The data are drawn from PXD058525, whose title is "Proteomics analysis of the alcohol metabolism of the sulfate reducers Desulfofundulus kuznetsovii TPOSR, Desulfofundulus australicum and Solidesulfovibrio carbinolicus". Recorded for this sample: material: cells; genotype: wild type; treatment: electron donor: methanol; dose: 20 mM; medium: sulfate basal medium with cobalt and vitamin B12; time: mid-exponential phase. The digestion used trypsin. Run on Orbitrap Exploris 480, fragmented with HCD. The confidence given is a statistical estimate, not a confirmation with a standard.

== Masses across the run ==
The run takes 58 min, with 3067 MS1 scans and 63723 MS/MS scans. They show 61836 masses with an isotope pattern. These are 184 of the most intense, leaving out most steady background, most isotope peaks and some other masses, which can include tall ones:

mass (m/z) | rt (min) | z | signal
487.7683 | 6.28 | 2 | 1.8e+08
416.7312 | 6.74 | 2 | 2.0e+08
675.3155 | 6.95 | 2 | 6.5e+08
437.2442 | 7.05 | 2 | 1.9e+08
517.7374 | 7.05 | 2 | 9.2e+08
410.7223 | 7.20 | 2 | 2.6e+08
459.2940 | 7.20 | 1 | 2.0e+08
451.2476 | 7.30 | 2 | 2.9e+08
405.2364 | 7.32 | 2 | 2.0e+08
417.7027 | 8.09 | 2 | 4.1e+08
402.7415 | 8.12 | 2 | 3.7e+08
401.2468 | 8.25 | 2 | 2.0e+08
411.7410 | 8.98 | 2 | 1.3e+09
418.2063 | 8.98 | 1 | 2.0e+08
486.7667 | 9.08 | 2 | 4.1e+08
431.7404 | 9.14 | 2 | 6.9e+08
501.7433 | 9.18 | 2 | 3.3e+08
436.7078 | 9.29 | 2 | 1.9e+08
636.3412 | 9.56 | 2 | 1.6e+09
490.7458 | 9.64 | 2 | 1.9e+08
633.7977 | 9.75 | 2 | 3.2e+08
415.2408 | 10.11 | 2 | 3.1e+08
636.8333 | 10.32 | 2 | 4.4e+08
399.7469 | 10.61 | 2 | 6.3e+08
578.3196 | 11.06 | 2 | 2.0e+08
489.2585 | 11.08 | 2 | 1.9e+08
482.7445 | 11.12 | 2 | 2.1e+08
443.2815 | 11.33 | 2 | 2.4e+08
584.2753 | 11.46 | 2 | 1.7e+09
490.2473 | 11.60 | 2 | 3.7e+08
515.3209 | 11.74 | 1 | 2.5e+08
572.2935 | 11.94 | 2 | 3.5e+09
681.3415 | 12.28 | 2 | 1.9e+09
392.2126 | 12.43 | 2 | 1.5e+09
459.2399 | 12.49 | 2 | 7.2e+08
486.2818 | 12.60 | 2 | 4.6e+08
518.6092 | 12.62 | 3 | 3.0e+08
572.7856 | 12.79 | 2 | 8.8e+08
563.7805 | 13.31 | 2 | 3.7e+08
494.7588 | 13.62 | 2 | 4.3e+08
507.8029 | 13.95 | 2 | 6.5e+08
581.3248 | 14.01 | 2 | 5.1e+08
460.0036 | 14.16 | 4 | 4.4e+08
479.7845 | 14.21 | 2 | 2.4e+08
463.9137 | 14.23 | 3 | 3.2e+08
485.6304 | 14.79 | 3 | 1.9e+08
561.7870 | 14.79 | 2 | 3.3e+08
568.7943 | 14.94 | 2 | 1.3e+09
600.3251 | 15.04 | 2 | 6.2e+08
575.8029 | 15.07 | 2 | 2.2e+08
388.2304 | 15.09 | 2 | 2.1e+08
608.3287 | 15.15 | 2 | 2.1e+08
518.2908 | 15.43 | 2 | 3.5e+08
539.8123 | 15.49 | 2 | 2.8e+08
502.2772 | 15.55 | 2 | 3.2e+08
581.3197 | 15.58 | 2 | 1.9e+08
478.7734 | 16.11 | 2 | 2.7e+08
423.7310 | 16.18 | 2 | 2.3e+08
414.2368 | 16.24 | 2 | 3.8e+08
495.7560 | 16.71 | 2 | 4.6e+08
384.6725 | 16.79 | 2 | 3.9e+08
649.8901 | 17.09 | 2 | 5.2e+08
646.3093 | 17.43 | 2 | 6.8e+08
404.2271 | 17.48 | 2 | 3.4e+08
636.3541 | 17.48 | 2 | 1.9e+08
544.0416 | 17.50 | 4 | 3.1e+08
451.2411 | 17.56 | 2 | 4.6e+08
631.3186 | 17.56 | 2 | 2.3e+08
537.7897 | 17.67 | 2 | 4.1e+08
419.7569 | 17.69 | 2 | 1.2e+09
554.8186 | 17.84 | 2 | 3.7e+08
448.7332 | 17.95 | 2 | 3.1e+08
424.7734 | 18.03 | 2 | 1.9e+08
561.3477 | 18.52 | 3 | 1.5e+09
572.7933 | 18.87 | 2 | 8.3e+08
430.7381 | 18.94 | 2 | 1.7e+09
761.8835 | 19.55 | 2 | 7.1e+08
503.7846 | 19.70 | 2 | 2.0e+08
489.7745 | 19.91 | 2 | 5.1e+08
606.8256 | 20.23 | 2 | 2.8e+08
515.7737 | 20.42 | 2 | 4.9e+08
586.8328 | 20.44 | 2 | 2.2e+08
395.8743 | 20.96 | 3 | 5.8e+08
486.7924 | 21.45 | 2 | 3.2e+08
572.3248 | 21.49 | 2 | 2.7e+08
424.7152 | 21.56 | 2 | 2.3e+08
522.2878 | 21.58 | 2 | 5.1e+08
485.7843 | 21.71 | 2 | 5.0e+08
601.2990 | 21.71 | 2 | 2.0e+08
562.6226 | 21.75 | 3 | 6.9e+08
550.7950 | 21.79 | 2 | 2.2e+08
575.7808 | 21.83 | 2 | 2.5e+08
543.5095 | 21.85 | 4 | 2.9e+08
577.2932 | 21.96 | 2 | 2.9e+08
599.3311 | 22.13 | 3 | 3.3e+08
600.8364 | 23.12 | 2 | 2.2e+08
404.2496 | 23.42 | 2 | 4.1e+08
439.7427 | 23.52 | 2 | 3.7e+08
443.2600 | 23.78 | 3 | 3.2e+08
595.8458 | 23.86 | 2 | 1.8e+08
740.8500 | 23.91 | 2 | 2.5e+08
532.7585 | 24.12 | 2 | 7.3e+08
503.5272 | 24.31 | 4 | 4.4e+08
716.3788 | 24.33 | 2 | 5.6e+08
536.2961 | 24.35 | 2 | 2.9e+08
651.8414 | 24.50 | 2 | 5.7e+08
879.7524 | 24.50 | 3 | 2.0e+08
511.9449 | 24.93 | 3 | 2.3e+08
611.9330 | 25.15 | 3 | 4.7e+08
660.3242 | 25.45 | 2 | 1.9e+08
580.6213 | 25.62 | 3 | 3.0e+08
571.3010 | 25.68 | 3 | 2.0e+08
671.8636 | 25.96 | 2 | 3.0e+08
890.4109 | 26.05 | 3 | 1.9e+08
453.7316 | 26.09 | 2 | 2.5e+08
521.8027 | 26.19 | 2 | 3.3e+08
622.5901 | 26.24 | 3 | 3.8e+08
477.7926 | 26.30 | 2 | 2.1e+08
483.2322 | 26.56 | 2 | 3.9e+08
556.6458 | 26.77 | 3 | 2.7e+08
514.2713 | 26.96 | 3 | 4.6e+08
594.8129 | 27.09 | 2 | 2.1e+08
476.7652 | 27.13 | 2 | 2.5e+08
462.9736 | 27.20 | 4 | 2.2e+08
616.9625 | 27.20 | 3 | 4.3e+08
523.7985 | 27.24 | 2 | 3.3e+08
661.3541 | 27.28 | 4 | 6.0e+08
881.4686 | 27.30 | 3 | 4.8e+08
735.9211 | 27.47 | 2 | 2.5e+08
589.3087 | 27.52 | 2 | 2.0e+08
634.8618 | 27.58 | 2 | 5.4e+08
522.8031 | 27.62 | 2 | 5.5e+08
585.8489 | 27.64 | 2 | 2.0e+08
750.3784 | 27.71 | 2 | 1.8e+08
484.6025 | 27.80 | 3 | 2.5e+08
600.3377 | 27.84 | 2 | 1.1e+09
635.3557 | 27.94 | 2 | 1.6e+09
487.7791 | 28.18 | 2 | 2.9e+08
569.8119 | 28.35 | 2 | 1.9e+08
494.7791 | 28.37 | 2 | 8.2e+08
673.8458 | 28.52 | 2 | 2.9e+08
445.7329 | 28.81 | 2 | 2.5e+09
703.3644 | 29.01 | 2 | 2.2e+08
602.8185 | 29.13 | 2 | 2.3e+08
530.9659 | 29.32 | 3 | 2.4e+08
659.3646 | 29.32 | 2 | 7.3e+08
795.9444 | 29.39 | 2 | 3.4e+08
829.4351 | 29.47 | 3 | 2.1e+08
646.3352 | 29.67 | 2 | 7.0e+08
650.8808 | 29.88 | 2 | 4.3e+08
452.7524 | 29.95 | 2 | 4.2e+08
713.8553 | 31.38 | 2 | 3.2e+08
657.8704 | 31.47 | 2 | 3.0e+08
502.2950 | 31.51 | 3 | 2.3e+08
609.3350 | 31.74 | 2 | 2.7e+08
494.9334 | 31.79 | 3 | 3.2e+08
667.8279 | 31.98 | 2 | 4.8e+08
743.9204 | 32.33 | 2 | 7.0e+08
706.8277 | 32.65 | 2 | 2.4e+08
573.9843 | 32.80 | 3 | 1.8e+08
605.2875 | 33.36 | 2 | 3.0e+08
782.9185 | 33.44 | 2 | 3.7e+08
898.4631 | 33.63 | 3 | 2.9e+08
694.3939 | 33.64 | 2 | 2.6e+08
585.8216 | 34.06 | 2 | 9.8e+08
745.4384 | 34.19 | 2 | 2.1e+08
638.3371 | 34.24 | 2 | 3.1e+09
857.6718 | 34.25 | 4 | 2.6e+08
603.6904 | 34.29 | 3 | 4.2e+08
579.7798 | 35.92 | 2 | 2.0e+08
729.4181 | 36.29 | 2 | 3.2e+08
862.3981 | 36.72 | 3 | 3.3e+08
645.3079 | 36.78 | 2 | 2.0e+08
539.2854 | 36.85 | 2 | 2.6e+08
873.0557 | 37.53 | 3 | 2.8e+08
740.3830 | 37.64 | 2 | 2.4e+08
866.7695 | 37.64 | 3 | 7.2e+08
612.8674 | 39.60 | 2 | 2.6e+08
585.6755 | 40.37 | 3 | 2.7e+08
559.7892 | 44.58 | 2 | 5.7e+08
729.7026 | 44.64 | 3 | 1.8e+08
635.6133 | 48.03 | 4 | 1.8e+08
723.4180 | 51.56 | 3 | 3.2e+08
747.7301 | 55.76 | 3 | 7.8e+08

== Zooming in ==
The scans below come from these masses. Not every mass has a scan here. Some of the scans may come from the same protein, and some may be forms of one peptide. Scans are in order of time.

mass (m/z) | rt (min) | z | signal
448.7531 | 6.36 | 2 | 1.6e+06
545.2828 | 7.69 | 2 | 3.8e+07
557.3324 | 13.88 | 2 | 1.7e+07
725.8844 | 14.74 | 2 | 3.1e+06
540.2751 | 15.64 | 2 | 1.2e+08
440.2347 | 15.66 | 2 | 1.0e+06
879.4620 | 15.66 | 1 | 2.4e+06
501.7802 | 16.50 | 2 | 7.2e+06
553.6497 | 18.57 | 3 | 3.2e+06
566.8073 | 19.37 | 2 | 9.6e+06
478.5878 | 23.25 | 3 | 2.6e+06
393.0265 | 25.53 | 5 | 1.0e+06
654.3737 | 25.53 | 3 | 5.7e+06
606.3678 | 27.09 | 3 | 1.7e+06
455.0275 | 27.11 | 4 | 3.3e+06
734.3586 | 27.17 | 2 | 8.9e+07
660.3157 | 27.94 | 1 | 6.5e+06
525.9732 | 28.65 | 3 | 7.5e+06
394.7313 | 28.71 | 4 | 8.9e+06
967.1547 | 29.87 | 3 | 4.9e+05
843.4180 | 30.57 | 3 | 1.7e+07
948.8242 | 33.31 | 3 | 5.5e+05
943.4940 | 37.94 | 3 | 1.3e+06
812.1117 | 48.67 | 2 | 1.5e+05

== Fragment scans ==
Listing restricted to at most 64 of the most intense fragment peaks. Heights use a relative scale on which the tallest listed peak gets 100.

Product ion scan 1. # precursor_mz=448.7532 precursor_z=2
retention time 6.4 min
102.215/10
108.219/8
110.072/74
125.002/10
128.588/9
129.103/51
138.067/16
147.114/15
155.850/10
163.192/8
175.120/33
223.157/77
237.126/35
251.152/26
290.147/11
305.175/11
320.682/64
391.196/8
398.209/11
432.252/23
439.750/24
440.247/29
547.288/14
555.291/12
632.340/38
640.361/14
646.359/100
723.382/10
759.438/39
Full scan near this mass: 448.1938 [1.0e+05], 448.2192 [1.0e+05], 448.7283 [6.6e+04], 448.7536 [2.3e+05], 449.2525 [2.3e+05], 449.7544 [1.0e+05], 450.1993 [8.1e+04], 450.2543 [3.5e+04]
Call: HIVDKER
Match probability: 99%
Other contenders: none
Peak assignments: H immonium = 110.072 | y1 = 175.120 | a2 = 223.157 | b2 = 251.152 | prec-H2O^2+ = 439.750 | y4 = 547.288 | y5 = 646.359 | y6 = 759.438

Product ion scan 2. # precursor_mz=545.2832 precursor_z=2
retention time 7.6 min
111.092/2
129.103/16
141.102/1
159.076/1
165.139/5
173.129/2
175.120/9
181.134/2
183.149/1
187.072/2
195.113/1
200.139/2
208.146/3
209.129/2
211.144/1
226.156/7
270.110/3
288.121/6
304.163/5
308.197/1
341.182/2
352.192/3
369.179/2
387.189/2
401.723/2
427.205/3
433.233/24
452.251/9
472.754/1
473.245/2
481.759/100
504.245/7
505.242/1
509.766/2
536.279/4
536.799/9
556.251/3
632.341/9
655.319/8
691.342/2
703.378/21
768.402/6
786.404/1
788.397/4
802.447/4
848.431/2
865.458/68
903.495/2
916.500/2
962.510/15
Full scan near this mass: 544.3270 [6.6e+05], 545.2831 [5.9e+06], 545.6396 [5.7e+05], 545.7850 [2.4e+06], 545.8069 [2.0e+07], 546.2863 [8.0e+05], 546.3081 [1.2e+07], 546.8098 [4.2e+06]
Call: ADTVAKAEER
Match probability: 99%
Other contenders: none
Peak assignments: a2 = 159.076 | y1 = 175.120 | b2 = 187.072 | b3-H2O = 270.110 | b3 = 288.121 | y2 = 304.163 | y6^2+ = 352.192 | b4-H2O = 369.179 | b4 = 387.189 | y7^2+ = 401.723 | y8^2+ = 452.251 | y4 = 504.245 | y9^2+ = 509.766 | prec-H2O^2+ = 536.279 | y5 = 632.341 | y6 = 703.378 | b8 = 786.404 | y7 = 802.447 | y8 = 903.495
Another precursor seems to contribute: KPPIVEHDR [z=2] - b2 = 226.156 | y3 = 427.205 | y4 = 556.251 | y5 = 655.319 | y6 = 768.402 | y7 = 865.458 | b8 = 916.500 | y8 = 962.510

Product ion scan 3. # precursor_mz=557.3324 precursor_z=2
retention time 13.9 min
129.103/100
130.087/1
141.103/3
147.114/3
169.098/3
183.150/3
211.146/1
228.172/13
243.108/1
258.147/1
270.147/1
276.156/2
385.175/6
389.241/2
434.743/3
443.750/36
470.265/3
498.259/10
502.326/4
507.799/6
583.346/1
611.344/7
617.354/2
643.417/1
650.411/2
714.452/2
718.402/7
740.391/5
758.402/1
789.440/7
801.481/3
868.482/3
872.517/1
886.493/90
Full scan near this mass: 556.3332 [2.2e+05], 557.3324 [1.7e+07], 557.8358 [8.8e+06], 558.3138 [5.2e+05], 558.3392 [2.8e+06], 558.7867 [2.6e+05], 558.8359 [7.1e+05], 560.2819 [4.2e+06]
Call: VKPATDIIEK
Match probability: 99%
Other contenders: none
Peak assignments: y1-H2O = 129.103 | y1-NH3 = 130.087 | internal PA-CO = 141.103 | y1 = 147.114 | internal PA = 169.098 | b2-NH3 = 211.146 | b2 = 228.172 | y2-H2O = 258.147 | internal PAT = 270.147 | y2 = 276.156 | internal PATD = 385.175 | y3 = 389.241 | y8-H2O^2+ = 434.743 | y8^2+ = 443.750 | internal PATDI = 498.259 | y4 = 502.326 | y9^2+ = 507.799 | internal PATDII = 611.344 | y5 = 617.354 | y6 = 718.402 | y7 = 789.440 | y8-H2O = 868.482 | y8 = 886.493

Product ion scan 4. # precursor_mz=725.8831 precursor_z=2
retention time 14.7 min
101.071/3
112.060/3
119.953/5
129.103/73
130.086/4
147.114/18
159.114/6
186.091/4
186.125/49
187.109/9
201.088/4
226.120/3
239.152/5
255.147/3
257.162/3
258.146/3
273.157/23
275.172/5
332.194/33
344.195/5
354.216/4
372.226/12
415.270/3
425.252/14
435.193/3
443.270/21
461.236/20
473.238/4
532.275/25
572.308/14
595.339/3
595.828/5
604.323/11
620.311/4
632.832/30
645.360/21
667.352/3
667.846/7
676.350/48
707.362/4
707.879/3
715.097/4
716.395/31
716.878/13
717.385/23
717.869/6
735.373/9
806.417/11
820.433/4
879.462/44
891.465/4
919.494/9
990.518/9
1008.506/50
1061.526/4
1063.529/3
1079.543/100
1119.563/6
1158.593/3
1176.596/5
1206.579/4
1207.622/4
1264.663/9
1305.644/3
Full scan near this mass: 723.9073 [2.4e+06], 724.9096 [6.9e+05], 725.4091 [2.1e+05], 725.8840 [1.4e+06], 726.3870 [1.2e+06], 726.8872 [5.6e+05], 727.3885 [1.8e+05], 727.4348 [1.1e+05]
Call: VSGKAEYALAEGQK
Match probability: 99%
Other contenders: none
Peak assignments: Q immonium = 101.071 | y1-H2O = 129.103 | y1-NH3 = 130.086 | y1 = 147.114 | a2 = 159.114 | internal GK = 186.125 | b2 = 187.109 | internal AE = 201.088 | b3-H2O = 226.120 | internal SGK-H2O = 255.147 | y2-H2O = 257.162 | y2-NH3 = 258.146 | internal SGK = 273.157 | y2 = 275.172 | y3 = 332.194 | internal SGKA = 344.195 | b4-H2O = 354.216 | b4 = 372.226 | b5-H2O = 425.252 | internal AEYA = 435.193 | y4 = 461.236 | y5 = 532.275 | b6 = 572.308 | y11^2+ = 604.323 | y12^2+ = 632.832 | y6 = 645.360 | y13-H2O^2+ = 667.352 | y13^2+ = 676.350 | y7 = 716.395 | prec-H2O^2+ = 716.878 | b7 = 735.373 | y8 = 879.462 | b9 = 919.494 | y9 = 1008.506 | y10-H2O = 1061.526 | y10 = 1079.543 | b11 = 1119.563 | b12-H2O = 1158.593 | b12 = 1176.596 | y12 = 1264.663

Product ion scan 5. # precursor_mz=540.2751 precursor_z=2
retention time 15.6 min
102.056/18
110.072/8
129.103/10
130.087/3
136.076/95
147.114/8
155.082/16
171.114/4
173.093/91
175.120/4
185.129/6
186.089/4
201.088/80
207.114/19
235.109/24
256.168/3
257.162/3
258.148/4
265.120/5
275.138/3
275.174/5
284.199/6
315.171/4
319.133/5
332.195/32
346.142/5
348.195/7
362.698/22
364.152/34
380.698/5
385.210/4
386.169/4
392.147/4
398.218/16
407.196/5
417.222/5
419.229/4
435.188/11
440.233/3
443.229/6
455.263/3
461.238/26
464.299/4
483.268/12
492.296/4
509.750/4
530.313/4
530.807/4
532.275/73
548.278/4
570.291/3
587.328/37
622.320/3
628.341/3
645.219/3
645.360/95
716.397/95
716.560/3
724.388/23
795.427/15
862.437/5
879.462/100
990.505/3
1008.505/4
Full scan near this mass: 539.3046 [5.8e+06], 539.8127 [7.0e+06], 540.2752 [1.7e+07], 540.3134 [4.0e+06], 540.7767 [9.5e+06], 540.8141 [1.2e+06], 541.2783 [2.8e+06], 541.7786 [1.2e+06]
Against scan 4, the neutral mass is about 371.22 Da lighter. Recurring here: scan 4's y2, y3, y4, y5, y6, y7, y8 and y9. Shifted by that mass: scan 4's b6 to 201.088 (b2 here), b7 to 364.152 (b3 here), b9 to 548.278 (b5 here).
Call: AEYALAEGQK
Match probability: 99%
Other contenders: none
Peak assignments: E immonium = 102.056 | y1-H2O = 129.103 | y1-NH3 = 130.087 | Y immonium = 136.076 | y1 = 147.114 | a2 = 173.093 | internal AL = 185.129 | internal GQ = 186.089 | b2 = 201.088 | internal YA-CO = 207.114 | internal YA = 235.109 | internal ALA = 256.168 | y2-H2O = 257.162 | y2-NH3 = 258.148 | y2 = 275.174 | y3-NH3 = 315.171 | y3 = 332.195 | b3-H2O = 346.142 | internal YAL = 348.195 | b3 = 364.152 | internal ALAE = 385.210 | internal AEGQ = 386.169 | a4 = 407.196 | internal YALA = 419.229 | b4 = 435.188 | y8^2+ = 440.233 | y4-H2O = 443.229 | y4 = 461.238 | y5 = 532.275 | b5 = 548.278 | y6 = 645.360 | y7 = 716.397 | y8-NH3 = 862.437 | y8 = 879.462 | y9 = 1008.505
Another precursor seems to contribute: IGIAHGLGNAR [z=2] - b2 = 171.114 | y1 = 175.120 | b3 = 284.199 | y4 = 417.222 | b5 = 492.296 | y6 = 587.328 | y7 = 724.388 | y8 = 795.427

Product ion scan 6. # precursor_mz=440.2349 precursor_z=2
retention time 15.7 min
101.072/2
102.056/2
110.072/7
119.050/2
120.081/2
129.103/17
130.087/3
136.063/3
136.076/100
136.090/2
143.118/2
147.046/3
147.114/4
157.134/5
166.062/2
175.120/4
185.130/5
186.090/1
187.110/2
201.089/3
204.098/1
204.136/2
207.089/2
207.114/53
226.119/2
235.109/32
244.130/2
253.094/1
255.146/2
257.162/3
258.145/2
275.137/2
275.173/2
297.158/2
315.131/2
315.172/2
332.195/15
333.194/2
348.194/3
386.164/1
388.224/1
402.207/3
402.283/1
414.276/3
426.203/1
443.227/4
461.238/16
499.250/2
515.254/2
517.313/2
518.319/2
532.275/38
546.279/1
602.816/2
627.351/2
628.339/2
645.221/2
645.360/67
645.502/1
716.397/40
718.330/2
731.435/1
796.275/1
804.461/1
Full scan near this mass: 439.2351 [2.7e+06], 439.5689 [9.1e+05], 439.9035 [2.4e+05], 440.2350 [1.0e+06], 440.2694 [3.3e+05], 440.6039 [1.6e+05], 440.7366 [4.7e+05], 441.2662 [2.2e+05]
Against scan 5, the neutral mass is about 200.08 Da lighter. The two peak together, so the shorter may have broken off the longer in the ion source. Recurring here: that scan's y1, y2, y3, y4, y5, y6 and y7. Moved by the same mass: scan 5's b4 to 235.109 (b2 here), b5 to 348.194 (b3 here).
Call: YALAEGQK
Match probability: 99%
Other contenders: none
Peak assignments: Q immonium = 101.072 | E immonium = 102.056 | y1-H2O = 129.103 | y1-NH3 = 130.087 | Y immonium = 136.076 | y1 = 147.114 | internal AL-CO = 157.134 | internal AL = 185.130 | internal GQ = 186.090 | internal AE = 201.089 | a2 = 207.114 | b2 = 235.109 | y2-H2O = 257.162 | y2-NH3 = 258.145 | y2 = 275.173 | internal EGQ = 315.131 | y3-NH3 = 315.172 | y3 = 332.195 | b3 = 348.194 | y4-H2O = 443.227 | y4 = 461.238 | y5-NH3 = 515.254 | y5 = 532.275 | y6-H2O = 627.351 | y6-NH3 = 628.339 | y6 = 645.360 | y7 = 716.397

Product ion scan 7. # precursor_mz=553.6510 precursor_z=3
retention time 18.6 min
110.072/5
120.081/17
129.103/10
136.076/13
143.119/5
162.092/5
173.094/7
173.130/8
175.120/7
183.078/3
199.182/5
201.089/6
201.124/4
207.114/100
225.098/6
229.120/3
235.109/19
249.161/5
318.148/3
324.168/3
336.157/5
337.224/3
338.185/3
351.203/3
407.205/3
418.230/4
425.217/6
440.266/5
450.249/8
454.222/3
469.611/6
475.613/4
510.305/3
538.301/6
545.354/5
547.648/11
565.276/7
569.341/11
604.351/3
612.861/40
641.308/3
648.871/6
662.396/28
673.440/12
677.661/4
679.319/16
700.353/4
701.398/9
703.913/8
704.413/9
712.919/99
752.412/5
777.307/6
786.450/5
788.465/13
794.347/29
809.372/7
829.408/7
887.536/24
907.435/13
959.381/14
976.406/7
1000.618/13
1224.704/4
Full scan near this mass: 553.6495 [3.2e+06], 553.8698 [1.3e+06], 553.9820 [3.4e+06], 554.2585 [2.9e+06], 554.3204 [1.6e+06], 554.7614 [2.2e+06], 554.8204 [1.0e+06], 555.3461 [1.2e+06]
Call: SFTVSHIVDKERIK
Match probability: 99%
Other contenders: none
Peak assignments: H immonium = 110.072 | F immonium = 120.081 | y1-H2O = 129.103 | internal TV-CO = 173.130 | internal TV = 201.124 | a2 = 207.114 | internal SH = 225.098 | b2 = 235.109 | b3-H2O = 318.148 | internal VSH = 324.168 | b3 = 336.157 | y5^2+ = 337.224 | internal SHI = 338.185 | internal TVSH = 425.217 | y12^3+ = 475.613 | prec-H2O^3+ = 547.648 | y9^2+ = 569.341 | y10-NH3^2+ = 604.351 | y10^2+ = 612.861 | b6-H2O = 641.308 | y11^2+ = 662.396 | y5 = 673.440 | y12-H2O^2+ = 703.913 | y12-NH3^2+ = 704.413 | y12^2+ = 712.919 | y13^2+ = 786.450 | y6 = 788.465 | y7 = 887.536 | y8 = 1000.618 | y10 = 1224.704
Another precursor seems to contribute: EALDNDFQR [z=2] - y1 = 175.120 | b2 = 201.089 | y3 = 450.249 | y4 = 565.276 | y5 = 679.319 | y6 = 794.347 | y7 = 907.435

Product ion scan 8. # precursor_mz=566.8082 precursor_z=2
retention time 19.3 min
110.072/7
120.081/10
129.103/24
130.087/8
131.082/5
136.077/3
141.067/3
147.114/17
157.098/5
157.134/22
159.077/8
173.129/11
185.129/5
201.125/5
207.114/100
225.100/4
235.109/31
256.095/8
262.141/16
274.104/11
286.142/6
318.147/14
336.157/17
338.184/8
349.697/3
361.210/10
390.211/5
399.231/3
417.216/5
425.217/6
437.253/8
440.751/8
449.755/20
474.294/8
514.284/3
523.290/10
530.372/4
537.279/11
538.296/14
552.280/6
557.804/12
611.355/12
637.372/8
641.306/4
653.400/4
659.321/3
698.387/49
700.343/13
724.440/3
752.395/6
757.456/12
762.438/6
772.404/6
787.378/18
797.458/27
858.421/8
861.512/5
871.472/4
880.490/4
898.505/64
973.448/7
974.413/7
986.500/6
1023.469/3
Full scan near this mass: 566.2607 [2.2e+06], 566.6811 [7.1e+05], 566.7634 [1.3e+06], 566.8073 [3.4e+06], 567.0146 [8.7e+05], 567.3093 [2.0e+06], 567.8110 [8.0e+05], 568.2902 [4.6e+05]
Compared with scan 7, this peptide measures about 526.33 Da lighter. Shared peaks include that scan's b2 and b3. Shifted by that mass: scan 7's y5 to 147.114 (y1 here), y6 to 262.141 (y2 here), y7 to 361.210 (y3 here), y8 to 474.294 (y4 here), y10 to 698.387 (y6 here).
Call: SFTVSHIVDK
Match probability: 99%
Other contenders: none
Peak assignments: H immonium = 110.072 | F immonium = 120.081 | y1-H2O = 129.103 | y1-NH3 = 130.087 | y1 = 147.114 | internal TV-CO = 173.129 | internal TV = 201.125 | a2 = 207.114 | internal SH = 225.100 | b2 = 235.109 | y2 = 262.141 | b3-H2O = 318.147 | b3 = 336.157 | internal SHI = 338.184 | y6^2+ = 349.697 | y3 = 361.210 | y7^2+ = 399.231 | b4-H2O = 417.216 | internal TVSH = 425.217 | internal VSHI = 437.253 | y8-H2O^2+ = 440.751 | y8^2+ = 449.755 | y4 = 474.294 | y9-H2O^2+ = 514.284 | y9^2+ = 523.290 | prec-H2O^2+ = 557.804 | y5 = 611.355 | b6-H2O = 641.306 | b6 = 659.321 | y6 = 698.387 | b7 = 772.404 | y7 = 797.458 | b8 = 871.472 | y8-H2O = 880.490 | y8 = 898.505 | b9 = 986.500
Another precursor seems to contribute: ASDASYFTNR [z=2] - b2 = 159.077 | b3 = 274.104 | y3 = 390.211 | y4 = 537.279 | y5 = 700.343 | y6 = 787.378 | y7 = 858.421 | y8 = 973.448

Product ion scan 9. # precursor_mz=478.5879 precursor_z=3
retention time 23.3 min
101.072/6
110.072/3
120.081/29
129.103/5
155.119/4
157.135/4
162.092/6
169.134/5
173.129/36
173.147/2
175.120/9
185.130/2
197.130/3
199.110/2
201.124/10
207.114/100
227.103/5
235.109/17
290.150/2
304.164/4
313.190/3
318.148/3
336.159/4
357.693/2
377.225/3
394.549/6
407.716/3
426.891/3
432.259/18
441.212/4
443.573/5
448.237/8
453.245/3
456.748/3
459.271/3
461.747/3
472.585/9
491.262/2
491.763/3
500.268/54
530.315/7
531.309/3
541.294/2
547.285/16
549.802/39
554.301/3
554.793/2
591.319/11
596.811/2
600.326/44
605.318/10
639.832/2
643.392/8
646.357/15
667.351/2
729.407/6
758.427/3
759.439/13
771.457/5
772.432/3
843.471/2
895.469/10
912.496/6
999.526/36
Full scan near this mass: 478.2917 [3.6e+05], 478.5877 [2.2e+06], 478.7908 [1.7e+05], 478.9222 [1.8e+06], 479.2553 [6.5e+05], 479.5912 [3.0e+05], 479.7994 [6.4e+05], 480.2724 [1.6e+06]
Compared with scan 7, this peptide measures about 225.19 Da lighter. Recurring here: scan 7's b2 and b3. Shifted by that mass, divided by the ion's charge: scan 7's y9^2+ to 456.748 (y7^2+ here), y10 to 999.526 (y8 here), y10^2+ to 500.268 (y8^2+ here), y11^2+ to 549.802 (y9^2+ here), y12^2+ to 600.326 (y10^2+ here).
Call: SFTVSH(+15.99)IVDKER
Match probability: 90%
Other contenders: none
Peak assignments: H immonium = 110.072 | F immonium = 120.081 | internal TV-CO = 173.129 | y1 = 175.120 | internal TV = 201.124 | a2 = 207.114 | b2 = 235.109 | y2 = 304.164 | b3-H2O = 318.148 | b3 = 336.159 | y3 = 432.259 | internal TVSH(+15.99) = 441.212 | y7-NH3^2+ = 448.237 | internal VSH(+15.99)I = 453.245 | y7^2+ = 456.748 | prec-H2O^3+ = 472.585 | y8-H2O^2+ = 491.262 | y8^2+ = 500.268 | y9-NH3^2+ = 541.294 | y4 = 547.285 | y9^2+ = 549.802 | y10-H2O^2+ = 591.319 | y10^2+ = 600.326 | y5 = 646.357 | y6 = 759.439 | y7-NH3 = 895.469 | y7 = 912.496 | y8 = 999.526

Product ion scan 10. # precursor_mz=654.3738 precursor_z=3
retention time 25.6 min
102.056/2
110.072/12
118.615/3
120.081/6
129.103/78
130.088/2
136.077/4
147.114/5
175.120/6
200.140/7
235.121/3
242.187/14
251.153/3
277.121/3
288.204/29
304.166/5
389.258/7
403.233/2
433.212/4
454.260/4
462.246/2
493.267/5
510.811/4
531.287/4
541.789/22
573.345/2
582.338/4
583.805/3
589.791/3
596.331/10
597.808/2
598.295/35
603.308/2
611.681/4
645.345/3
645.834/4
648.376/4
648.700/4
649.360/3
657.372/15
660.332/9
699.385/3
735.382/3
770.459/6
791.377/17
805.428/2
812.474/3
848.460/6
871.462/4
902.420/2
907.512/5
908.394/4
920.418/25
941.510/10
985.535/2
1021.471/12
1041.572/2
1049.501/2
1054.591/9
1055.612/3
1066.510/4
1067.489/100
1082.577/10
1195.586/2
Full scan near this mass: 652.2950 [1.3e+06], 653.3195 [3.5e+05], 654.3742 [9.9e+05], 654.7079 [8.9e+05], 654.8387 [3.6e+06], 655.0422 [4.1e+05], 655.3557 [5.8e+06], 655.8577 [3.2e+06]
Call: ASLRDGVLELHLPRQEK
Match probability: 90%
Other contenders: none
Peak assignments: E immonium = 102.056 | H immonium = 110.072 | y1-H2O = 129.103 | y1-NH3 = 130.088 | y1 = 147.114 | y7^2+ = 454.260 | b9-H2O^2+ = 462.246 | y8^2+ = 510.811 | b11^2+ = 596.331 | prec-H2O^3+ = 648.376 | prec-NH3^3+ = 648.700 | y5 = 657.372 | b7 = 699.385 | y6 = 770.459 | b8 = 812.474 | y7 = 907.512 | b9 = 941.510 | b10 = 1054.591

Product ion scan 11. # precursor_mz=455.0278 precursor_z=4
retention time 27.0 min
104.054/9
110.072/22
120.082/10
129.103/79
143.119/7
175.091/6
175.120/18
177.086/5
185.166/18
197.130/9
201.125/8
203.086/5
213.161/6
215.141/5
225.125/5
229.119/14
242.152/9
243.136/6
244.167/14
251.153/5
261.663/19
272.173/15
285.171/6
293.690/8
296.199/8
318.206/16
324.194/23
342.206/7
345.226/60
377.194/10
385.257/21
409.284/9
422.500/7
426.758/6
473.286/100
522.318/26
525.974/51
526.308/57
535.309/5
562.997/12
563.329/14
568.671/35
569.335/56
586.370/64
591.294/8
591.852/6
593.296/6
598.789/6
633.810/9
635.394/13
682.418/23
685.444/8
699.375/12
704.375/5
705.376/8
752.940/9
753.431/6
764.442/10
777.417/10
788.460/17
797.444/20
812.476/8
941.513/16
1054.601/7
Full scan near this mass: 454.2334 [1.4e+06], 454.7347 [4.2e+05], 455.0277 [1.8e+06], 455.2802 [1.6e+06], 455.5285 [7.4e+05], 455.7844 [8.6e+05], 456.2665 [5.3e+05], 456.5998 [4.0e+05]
Call: IKASLRDGVLELHLPR
Match probability: 99%
Other contenders: none
Peak assignments: H immonium = 110.072 | y1 = 175.120 | y4^2+ = 261.663 | y2 = 272.173 | b3-NH3 = 296.199 | y5^2+ = 318.206 | internal VLE-H2O = 324.194 | internal VLE = 342.206 | y3 = 385.257 | y15^4+ = 426.758 | y12^3+ = 473.286 | y4 = 522.318 | y14^3+ = 525.974 | y14^3+ isotope = 526.308 | y15^3+ = 568.671 | b11^2+ = 591.852 | y5 = 635.394 | y13^2+ = 752.940 | y6 = 764.442 | y14^2+ = 788.460

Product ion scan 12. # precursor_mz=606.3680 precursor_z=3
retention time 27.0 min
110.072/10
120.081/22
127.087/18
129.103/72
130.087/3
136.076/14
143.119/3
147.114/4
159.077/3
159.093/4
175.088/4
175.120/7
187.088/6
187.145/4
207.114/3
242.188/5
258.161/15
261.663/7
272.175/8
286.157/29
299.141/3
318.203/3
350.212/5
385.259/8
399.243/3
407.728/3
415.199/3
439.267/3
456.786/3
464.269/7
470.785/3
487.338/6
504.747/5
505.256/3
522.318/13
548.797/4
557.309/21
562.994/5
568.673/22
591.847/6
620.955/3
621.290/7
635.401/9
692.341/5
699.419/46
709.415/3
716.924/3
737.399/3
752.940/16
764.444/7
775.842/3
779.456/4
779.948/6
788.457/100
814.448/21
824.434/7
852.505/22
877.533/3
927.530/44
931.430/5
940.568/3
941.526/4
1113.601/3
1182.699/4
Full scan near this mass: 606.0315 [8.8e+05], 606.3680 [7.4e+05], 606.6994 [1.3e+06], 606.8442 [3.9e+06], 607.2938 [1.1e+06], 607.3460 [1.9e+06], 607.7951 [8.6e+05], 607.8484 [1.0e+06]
Same neutral mass as scan 11, at another charge and at about the same time. The peaks in common include that scan's y4, y4^2+, y5, y5^2+, y6, y13^2+, y14^2+ and y15^3+.
Call: IKASLRDGVLELHLPR
Match probability: 99%
Other contenders: none
Peak assignments: H immonium = 110.072 | y1 = 175.120 | b2 = 242.188 | y4^2+ = 261.663 | y2 = 272.175 | y5^2+ = 318.203 | y3 = 385.259 | y7^2+ = 439.267 | b9^2+ = 470.785 | y4 = 522.318 | y15^3+ = 568.673 | b11^2+ = 591.847 | y5 = 635.401 | y12^2+ = 709.415 | b13^2+ = 716.924 | y13^2+ = 752.940 | y6 = 764.444 | y14-H2O^2+ = 779.456 | y14-NH3^2+ = 779.948 | y14^2+ = 788.457 | y15^2+ = 852.505 | y7 = 877.533 | b9 = 940.568 | b11 = 1182.699

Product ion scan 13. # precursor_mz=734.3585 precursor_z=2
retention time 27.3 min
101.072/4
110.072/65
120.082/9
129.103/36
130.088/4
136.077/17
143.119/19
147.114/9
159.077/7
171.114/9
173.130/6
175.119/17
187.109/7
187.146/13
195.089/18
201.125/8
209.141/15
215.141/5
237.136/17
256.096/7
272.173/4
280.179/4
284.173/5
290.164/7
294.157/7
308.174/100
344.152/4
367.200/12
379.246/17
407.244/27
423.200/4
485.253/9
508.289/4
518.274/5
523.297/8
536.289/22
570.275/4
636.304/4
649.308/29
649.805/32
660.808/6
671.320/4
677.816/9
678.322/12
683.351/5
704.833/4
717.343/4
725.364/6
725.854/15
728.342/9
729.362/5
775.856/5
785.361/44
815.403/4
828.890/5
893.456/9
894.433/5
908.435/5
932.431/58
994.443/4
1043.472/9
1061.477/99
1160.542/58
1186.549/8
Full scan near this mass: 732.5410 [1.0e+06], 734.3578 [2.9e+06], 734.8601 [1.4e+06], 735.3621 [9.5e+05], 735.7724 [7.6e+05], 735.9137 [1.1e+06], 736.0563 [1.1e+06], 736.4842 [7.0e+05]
Call: LGHVEFGGGEYFR
Match probability: 99%
Other contenders: none
Peak assignments: H immonium = 110.072 | F immonium = 120.082 | Y immonium = 136.077 | a2 = 143.119 | b2 = 171.114 | y1 = 175.119 | internal GH = 195.089 | internal HV-CO = 209.141 | internal HV = 237.136 | a3 = 280.179 | b3-H2O = 290.164 | internal GHV = 294.157 | b3 = 308.174 | a4 = 379.246 | b4 = 407.244 | internal GHVE = 423.200 | y3 = 485.253 | a5 = 508.289 | b5-H2O = 518.274 | b5 = 536.289 | y11^2+ = 649.308 | y11^2+ isotope = 649.805 | y5 = 671.320 | y12^2+ = 677.816 | y12^2+ isotope = 678.322 | b6 = 683.351 | prec-H2O^2+ = 725.364 | prec-NH3^2+ = 725.854 | y6 = 728.342 | y7 = 785.361 | y8 = 932.431 | y9-H2O = 1043.472 | y9 = 1061.477 | y10 = 1160.542

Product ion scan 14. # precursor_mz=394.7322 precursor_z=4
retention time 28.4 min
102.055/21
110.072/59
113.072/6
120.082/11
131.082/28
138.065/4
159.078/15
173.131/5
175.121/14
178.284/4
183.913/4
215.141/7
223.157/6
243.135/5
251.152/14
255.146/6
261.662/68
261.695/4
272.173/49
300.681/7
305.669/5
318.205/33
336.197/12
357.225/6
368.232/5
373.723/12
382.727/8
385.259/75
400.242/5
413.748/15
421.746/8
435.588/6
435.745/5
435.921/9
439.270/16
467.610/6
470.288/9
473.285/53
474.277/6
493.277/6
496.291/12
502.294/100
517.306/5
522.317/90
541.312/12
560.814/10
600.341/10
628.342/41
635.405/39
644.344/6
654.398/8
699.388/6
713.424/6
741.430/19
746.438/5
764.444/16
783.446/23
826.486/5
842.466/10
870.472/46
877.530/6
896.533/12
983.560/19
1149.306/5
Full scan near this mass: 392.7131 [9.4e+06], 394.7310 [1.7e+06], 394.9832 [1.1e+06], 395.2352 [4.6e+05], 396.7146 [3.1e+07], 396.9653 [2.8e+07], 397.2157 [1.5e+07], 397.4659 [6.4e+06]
Against scan 11, this peptide measures about 241.18 Da lighter. The peaks in common include that scan's y2, y3, y4, y4^2+, y5, y5^2+, y6 and y12^3+.
Call: ASLRDGVLELHLPR
Match probability: 99%
Other contenders: none
Peak assignments: E immonium = 102.055 | H immonium = 110.072 | a2 = 131.082 | b2 = 159.078 | y1 = 175.121 | internal LE-CO = 215.141 | internal LH-CO = 223.157 | internal LE = 243.135 | internal LH = 251.152 | y2-NH3 = 255.146 | y4^2+ = 261.662 | y2 = 272.173 | y5^2+ = 318.205 | internal SLR = 357.225 | y3-NH3 = 368.232 | y6-H2O^2+ = 373.723 | y6^2+ = 382.727 | y3 = 385.259 | b12^3+ = 435.588 | b12^3+ isotope = 435.921 | y7^2+ = 439.270 | y12^3+ = 473.285 | internal LELH = 493.277 | y13^3+ = 502.294 | y4 = 522.317 | y5 = 635.405 | b7 = 699.388 | y6-H2O = 746.438 | y6 = 764.444 | y7 = 877.530

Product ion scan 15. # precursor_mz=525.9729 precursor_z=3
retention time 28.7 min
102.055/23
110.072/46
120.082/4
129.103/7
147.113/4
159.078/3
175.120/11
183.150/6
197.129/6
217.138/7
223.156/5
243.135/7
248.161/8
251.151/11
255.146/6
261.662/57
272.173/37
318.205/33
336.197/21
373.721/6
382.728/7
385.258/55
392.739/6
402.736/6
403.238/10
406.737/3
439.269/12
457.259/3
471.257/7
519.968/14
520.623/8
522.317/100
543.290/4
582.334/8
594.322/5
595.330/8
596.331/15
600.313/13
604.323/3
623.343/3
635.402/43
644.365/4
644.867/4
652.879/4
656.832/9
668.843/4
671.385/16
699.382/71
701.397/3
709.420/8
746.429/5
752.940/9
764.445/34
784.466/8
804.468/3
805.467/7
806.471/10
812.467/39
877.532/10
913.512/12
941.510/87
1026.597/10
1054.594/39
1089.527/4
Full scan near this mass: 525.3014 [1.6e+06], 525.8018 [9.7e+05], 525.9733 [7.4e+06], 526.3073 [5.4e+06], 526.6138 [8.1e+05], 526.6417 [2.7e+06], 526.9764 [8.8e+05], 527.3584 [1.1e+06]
The same neutral mass as scan 14, in a different charge state and at about the same time. Recurring here: that scan's y4, y4^2+, y5, y5^2+, y6, y6^2+, y7 and y7^2+.
Call: ASLRDGVLELHLPR
Match probability: 99%
Other contenders: none
Peak assignments: E immonium = 102.055 | H immonium = 110.072 | b2 = 159.078 | y1 = 175.120 | internal LH-CO = 223.156 | internal LE = 243.135 | internal LH = 251.151 | y2-NH3 = 255.146 | y4^2+ = 261.662 | y2 = 272.173 | y5^2+ = 318.205 | y6-H2O^2+ = 373.721 | y6^2+ = 382.728 | y3 = 385.258 | b8^2+ = 406.737 | y7^2+ = 439.269 | b9^2+ = 471.257 | prec-H2O^3+ = 519.968 | y4 = 522.317 | b5 = 543.290 | b11^2+ = 596.331 | b6 = 600.313 | y5 = 635.402 | b12-NH3^2+ = 644.365 | b12-NH3^2+ isotope = 644.867 | b12^2+ = 652.879 | a7 = 671.385 | b7 = 699.382 | b13^2+ = 701.397 | y12^2+ = 709.420 | y6-H2O = 746.429 | y13^2+ = 752.940 | y6 = 764.445 | b8 = 812.467 | y7 = 877.532 | a9 = 913.512 | b9 = 941.510 | a10 = 1026.597 | b10 = 1054.594

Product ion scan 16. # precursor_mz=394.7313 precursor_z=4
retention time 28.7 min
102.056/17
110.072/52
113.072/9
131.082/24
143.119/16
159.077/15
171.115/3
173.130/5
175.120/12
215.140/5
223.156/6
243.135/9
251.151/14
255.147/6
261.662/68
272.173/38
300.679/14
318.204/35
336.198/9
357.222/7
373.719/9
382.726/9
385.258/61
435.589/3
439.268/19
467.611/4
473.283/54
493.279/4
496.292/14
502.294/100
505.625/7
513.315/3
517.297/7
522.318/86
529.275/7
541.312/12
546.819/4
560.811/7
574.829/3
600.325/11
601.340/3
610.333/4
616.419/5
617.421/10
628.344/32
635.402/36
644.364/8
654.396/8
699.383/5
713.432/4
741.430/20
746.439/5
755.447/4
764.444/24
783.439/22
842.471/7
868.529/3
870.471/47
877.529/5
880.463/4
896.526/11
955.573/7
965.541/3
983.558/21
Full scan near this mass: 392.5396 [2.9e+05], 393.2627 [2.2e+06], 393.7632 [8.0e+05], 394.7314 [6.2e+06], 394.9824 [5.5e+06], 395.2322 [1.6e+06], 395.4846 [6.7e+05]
Same neutral mass as scan 15, at another charge and at about the same time. Recurring here: that scan's y4, y4^2+, y5, y5^2+, y6, y6^2+, y7 and y7^2+.
Call: ASLRDGVLELHLPR
Match probability: 99%
Other contenders: none
Peak assignments: E immonium = 102.056 | H immonium = 110.072 | a2 = 131.082 | b2 = 159.077 | y1 = 175.120 | internal LE-CO = 215.140 | internal LH-CO = 223.156 | internal LE = 243.135 | internal LH = 251.151 | y2-NH3 = 255.147 | y4^2+ = 261.662 | y2 = 272.173 | y5^2+ = 318.204 | y6-H2O^2+ = 373.719 | y6^2+ = 382.726 | y3 = 385.258 | b12^3+ = 435.589 | y7^2+ = 439.268 | y12^3+ = 473.283 | internal LELH = 493.279 | y13^3+ = 502.294 | y4 = 522.318 | y10^2+ = 574.829 | y5 = 635.402 | b12-NH3^2+ = 644.364 | b7 = 699.383 | y6-H2O = 746.439 | y6 = 764.444 | y7 = 877.529

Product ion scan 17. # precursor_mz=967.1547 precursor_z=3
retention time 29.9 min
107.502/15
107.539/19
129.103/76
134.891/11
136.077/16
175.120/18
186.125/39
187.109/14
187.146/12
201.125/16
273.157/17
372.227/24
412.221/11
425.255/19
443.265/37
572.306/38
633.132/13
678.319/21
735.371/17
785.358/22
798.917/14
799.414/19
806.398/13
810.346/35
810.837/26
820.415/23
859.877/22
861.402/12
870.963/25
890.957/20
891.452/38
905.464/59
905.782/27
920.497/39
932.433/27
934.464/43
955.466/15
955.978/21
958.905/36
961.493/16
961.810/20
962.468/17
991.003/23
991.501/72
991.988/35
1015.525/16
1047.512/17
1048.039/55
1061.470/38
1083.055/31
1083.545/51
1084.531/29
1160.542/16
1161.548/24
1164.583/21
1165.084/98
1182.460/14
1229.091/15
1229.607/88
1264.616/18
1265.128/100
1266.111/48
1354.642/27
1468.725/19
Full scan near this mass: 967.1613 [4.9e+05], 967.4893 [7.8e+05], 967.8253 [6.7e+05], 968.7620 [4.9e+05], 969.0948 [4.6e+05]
Relative to scan 13, this peptide measures about 1431.74 Da heavier. Shared peaks include scan 13's y1, y7, y8, y9 and y10.
Call: VSGKAEYALAEGQKLGHVEFGGGEYFR
Match probability: 99%
Other contenders: none
Peak assignments: Y immonium = 136.077 | y1 = 175.120 | b2 = 187.109 | internal SGK = 273.157 | b4 = 372.227 | b5-H2O = 425.255 | b5 = 443.265 | b6 = 572.306 | b7 = 735.371 | y7 = 785.358 | b8 = 806.398 | y16^2+ = 890.957 | y16^2+ isotope = 891.452 | y8 = 932.433 | y17^2+ = 955.466 | prec-NH3^3+ = 961.493 | y19^2+ = 1047.512 | y9 = 1061.470 | y20^2+ = 1083.055 | y10 = 1160.542 | y21^2+ = 1164.583 | y22^2+ = 1229.091 | y23^2+ = 1264.616 | y12 = 1354.642

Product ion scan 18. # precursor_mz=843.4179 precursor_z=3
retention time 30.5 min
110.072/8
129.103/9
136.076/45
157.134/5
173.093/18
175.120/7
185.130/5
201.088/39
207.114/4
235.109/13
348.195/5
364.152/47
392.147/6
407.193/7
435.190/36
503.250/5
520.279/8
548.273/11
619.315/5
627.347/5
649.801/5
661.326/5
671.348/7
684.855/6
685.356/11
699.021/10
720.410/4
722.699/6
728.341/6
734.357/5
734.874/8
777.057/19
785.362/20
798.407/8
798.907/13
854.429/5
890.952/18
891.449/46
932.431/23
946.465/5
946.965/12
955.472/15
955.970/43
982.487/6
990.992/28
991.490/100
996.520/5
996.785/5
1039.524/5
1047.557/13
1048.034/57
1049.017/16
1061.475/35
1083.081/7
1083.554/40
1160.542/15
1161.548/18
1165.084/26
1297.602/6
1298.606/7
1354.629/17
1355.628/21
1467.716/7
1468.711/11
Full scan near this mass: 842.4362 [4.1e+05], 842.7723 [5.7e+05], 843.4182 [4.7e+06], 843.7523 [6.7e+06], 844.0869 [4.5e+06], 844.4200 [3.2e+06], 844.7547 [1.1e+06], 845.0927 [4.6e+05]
Relative to scan 17, this peptide measures about 371.21 Da lighter. The peaks in common include scan 17's y1, y7, y8, y9, y10, y12, y16^2+ and y17^2+. Shifted by that mass: that scan's b7 to 364.152 (b3 here), b8 to 435.190 (b4 here).
Call: AEYALAEGQKLGHVEFGGGEYFR
Match probability: 99%
Other contenders: none
Peak assignments: H immonium = 110.072 | Y immonium = 136.076 | internal AL-CO = 157.134 | a2 = 173.093 | y1 = 175.120 | internal AL = 185.130 | b2 = 201.088 | internal YA-CO = 207.114 | internal YA = 235.109 | internal YAL = 348.195 | b3 = 364.152 | a4 = 407.193 | b4 = 435.190 | a5 = 520.279 | b5 = 548.273 | b6 = 619.315 | b13^2+ = 684.855 | y6 = 728.341 | y13^2+ = 734.357 | y7 = 785.362 | y14^2+ = 798.407 | b15^2+ = 798.907 | y16^2+ = 890.952 | y8 = 932.431 | y17-H2O^2+ = 946.465 | y17-NH3^2+ = 946.965 | y17^2+ = 955.472 | y18-NH3^2+ = 982.487 | y18^2+ = 990.992 | y9 = 1061.475 | y10 = 1160.542 | y10 isotope = 1161.548 | y11 = 1297.602 | y11 isotope = 1298.606 | y12 = 1354.629 | y12 isotope = 1355.628 | y13 = 1467.716 | y13 isotope = 1468.711

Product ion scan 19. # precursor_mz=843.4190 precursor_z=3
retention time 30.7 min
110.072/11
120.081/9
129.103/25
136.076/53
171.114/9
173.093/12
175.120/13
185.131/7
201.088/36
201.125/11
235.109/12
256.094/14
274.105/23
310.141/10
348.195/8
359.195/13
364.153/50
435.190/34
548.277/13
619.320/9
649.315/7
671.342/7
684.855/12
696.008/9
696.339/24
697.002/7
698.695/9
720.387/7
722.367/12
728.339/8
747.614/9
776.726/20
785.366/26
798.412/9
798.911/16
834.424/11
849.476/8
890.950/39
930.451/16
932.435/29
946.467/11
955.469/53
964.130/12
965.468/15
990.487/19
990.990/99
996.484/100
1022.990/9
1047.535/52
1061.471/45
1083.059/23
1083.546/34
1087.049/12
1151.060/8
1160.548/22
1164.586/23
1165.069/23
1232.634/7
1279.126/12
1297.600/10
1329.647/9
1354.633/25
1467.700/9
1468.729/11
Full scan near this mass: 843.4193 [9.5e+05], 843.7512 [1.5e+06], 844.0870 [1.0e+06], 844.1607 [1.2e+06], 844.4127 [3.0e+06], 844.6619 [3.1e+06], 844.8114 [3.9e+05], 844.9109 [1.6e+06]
Same precursor as scan 18 and at about the same time. The peaks in common include scan 18's y10, y11, y12, y13, y14^2+, y16^2+, y17^2+ and y18^2+.
Call: AEYALAEGQKLGHVEFGGGEYFR
Match probability: 99%
Other contenders: none
Peak assignments: H immonium = 110.072 | F immonium = 120.081 | Y immonium = 136.076 | internal LG = 171.114 | a2 = 173.093 | y1 = 175.120 | internal AL = 185.131 | b2 = 201.088 | internal YA = 235.109 | internal YAL = 348.195 | b3 = 364.153 | b4 = 435.190 | b5 = 548.277 | b6 = 619.320 | y11^2+ = 649.315 | b13^2+ = 684.855 | y20^3+ = 722.367 | y6 = 728.339 | y21^3+ = 776.726 | y7 = 785.366 | y14^2+ = 798.412 | b15^2+ = 798.911 | y16^2+ = 890.950 | y8 = 932.435 | y17-H2O^2+ = 946.467 | y17^2+ = 955.469 | y18^2+ = 990.990 | y19^2+ = 1047.535 | y9 = 1061.471 | y20^2+ = 1083.059 | y10 = 1160.548 | y21^2+ = 1164.586 | y11 = 1297.600 | y12 = 1354.633 | y13 = 1467.700

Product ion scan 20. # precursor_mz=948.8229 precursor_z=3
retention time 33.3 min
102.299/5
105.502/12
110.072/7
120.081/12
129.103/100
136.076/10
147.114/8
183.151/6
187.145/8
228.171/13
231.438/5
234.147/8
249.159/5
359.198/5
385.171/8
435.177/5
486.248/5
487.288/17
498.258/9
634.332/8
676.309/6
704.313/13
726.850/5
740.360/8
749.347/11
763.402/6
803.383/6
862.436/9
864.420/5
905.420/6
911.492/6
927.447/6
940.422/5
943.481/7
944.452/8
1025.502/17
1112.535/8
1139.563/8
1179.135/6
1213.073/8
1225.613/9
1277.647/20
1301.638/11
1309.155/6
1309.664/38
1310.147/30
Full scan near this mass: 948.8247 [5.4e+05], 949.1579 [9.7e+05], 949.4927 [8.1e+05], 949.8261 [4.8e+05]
Against scan 3, the neutral mass is about 1730.80 Da heavier. Shared peaks include that scan's b2 and y1. Moved by the same mass, divided by the ion's charge: that scan's y8^2+ to 1309.155 (y23^2+ here).
Call: VKPATDIIEKEDGFYIYLDM(+15.99)PGVSK
Match probability: 90%
Other contenders: none
Peak assignments: F immonium = 120.081 | y1-H2O = 129.103 | Y immonium = 136.076 | y1 = 147.114 | b2 = 228.171 | y2 = 234.147 | b5^2+ = 249.159 | internal PATD = 385.171 | y5 = 487.288 | internal PATDI = 498.258 | y6 = 634.332 | y7 = 749.347 | b14-H2O^2+ = 763.402 | y8 = 862.436 | y9 = 1025.502 | y11 = 1301.638 | y23^2+ = 1309.155

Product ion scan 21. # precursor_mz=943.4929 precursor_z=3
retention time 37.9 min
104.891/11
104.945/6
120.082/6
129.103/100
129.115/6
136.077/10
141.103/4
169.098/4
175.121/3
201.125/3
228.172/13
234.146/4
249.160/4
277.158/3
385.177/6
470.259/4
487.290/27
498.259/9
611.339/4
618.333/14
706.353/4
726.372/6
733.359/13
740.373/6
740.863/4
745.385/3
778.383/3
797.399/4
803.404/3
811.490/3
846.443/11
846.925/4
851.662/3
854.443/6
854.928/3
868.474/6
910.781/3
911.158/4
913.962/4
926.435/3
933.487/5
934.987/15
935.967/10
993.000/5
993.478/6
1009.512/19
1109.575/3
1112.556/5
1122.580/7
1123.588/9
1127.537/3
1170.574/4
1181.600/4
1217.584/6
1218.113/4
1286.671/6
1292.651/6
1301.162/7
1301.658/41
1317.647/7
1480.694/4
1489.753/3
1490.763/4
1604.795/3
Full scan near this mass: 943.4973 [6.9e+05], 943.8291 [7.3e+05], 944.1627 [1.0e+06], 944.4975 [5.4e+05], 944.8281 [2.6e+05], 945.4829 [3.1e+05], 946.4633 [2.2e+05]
Compared with scan 20, this peptide measures about 15.99 Da lighter. The peaks in common include that scan's b2, b5^2+, y2 and y5. Shifted by that mass, divided by the ion's charge: scan 20's y6 to 618.333, y7 to 733.359, y8 to 846.443, y9 to 1009.512, y23^2+ to 1301.162.
Call: VKPATDIIEKEDGFYIYLDMPGVSK
Match probability: 90%
Other contenders: none
Peak assignments: F immonium = 120.082 | y1-H2O = 129.103 | Y immonium = 136.077 | b2 = 228.172 | y2 = 234.146 | b5^2+ = 249.160 | internal PATD = 385.177 | y5-NH3 = 470.259 | y5 = 487.290 | internal PATDI = 498.259 | y6 = 618.333 | y7 = 733.359 | y13^2+ = 745.385 | y8 = 846.443 | y9 = 1009.512 | y10 = 1122.580 | y10 isotope = 1123.588 | y23-NH3^2+ = 1292.651 | y23^2+ = 1301.162 | y13 = 1489.753 | y13 isotope = 1490.763 | y14 = 1604.795

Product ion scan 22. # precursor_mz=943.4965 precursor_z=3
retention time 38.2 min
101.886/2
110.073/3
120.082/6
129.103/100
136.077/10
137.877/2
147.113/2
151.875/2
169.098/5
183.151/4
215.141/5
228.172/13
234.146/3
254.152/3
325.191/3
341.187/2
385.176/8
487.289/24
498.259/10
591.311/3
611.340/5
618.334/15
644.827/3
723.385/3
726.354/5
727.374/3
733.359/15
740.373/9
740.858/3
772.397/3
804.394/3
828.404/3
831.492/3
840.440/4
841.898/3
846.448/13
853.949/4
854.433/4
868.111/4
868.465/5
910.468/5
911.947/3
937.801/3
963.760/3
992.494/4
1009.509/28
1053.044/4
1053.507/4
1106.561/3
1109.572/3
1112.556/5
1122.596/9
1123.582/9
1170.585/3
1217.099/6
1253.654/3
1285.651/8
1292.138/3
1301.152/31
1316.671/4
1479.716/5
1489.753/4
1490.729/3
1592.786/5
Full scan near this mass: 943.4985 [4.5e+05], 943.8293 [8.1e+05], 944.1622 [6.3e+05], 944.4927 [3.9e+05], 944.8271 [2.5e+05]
Same precursor as scan 21 and at about the same time. Recurring here: that scan's y5, y6, y7, y8, y9, y10, y13 and y23^2+.
Call: VKPATDIIEKEDGFYIYLDMPGVSK
Match probability: 99%
Other contenders: none
Peak assignments: F immonium = 120.082 | y1-H2O = 129.103 | Y immonium = 136.077 | y1 = 147.113 | internal PA = 169.098 | b2 = 228.172 | y2 = 234.146 | internal PGV = 254.152 | internal PGVS = 341.187 | internal PATD = 385.176 | y5 = 487.289 | internal PATDI = 498.259 | internal PATDII = 611.340 | y6 = 618.334 | y7 = 733.359 | b14^2+ = 772.397 | y8 = 846.448 | b15^2+ = 853.949 | b16^2+ = 910.468 | prec-NH3^3+ = 937.801 | y9-NH3 = 992.494 | y9 = 1009.509 | y10 = 1122.596 | y21^2+ = 1217.099 | y11 = 1285.651 | y23-H2O^2+ = 1292.138 | y23^2+ = 1301.152 | y13 = 1489.753

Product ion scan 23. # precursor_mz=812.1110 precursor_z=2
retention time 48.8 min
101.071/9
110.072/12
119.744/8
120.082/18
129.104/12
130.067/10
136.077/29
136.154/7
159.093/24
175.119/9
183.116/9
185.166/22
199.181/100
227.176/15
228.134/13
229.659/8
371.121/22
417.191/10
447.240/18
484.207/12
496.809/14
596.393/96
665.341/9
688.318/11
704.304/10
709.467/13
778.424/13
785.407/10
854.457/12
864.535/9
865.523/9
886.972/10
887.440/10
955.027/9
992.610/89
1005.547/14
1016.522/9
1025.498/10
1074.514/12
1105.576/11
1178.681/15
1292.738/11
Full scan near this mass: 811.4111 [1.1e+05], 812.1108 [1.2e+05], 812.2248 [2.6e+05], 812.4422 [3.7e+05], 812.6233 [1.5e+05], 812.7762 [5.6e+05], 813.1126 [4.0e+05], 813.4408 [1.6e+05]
Call: not identified

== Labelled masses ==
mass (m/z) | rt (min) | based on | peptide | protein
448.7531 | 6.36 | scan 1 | HIVDKER | Molecular chaperone Hsp20 (A0A4P6HHB9)
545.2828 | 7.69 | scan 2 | ADTVAKAEER | Molecular chaperone Hsp20 (A0A4P6HHB9)
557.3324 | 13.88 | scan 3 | VKPATDIIEK | Molecular chaperone Hsp20 (A0A4P6HHB9)
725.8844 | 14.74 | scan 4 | VSGKAEYALAEGQK | Molecular chaperone Hsp20 (A0A4P6HHB9)
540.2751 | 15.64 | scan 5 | AEYALAEGQK | Molecular chaperone Hsp20 (A0A4P6HHB9)
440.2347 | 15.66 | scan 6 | YALAEGQK | Molecular chaperone Hsp20 (A0A4P6HHB9)
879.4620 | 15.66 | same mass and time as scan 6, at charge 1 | YALAEGQK | Molecular chaperone Hsp20 (A0A4P6HHB9)
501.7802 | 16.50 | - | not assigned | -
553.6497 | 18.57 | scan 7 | SFTVSHIVDKERIK | Molecular chaperone Hsp20 (A0A4P6HHB9)
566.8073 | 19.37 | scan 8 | SFTVSHIVDK | Molecular chaperone Hsp20 (A0A4P6HHB9)
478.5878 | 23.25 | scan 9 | SFTVSH(+15.99)IVDKER | Molecular chaperone Hsp20 (A0A4P6HHB9)
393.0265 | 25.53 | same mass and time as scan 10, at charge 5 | ASLRDGVLELHLPRQEK | Molecular chaperone Hsp20 (A0A4P6HHB9)
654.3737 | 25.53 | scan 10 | ASLRDGVLELHLPRQEK | Molecular chaperone Hsp20 (A0A4P6HHB9)
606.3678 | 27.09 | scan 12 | IKASLRDGVLELHLPR | Molecular chaperone Hsp20 (A0A4P6HHB9)
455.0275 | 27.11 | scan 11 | IKASLRDGVLELHLPR | Molecular chaperone Hsp20 (A0A4P6HHB9)
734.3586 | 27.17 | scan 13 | LGHVEFGGGEYFR | Molecular chaperone Hsp20 (A0A4P6HHB9)
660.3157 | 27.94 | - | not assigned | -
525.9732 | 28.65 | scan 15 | ASLRDGVLELHLPR | Molecular chaperone Hsp20 (A0A4P6HHB9)
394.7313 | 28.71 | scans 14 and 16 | ASLRDGVLELHLPR | Molecular chaperone Hsp20 (A0A4P6HHB9)
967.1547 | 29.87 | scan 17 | VSGKAEYALAEGQKLGHVEFGGGEYFR | Molecular chaperone Hsp20 (A0A4P6HHB9)
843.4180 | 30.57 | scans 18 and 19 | AEYALAEGQKLGHVEFGGGEYFR | Molecular chaperone Hsp20 (A0A4P6HHB9)
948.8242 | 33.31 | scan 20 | VKPATDIIEKEDGFYIYLDM(+15.99)PGVSK | Molecular chaperone Hsp20 (A0A4P6HHB9)
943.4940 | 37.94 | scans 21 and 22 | VKPATDIIEKEDGFYIYLDMPGVSK | Molecular chaperone Hsp20 (A0A4P6HHB9)
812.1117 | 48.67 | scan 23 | not assigned | -

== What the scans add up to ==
- Scans 1, 2, 3, 4, 5, 6, 7, 8, 9, 10, 11, 12, 13, 14, 15, 16, 17, 18, 19, 20, 21 and 22: 16 peptides of Molecular chaperone Hsp20 (C3Y92_04350, A0A4P6HHB9, Solidesulfovibrio carbinolicus). These scans cover residues 2-11, 16-40 and 54-111 of its 122 residues.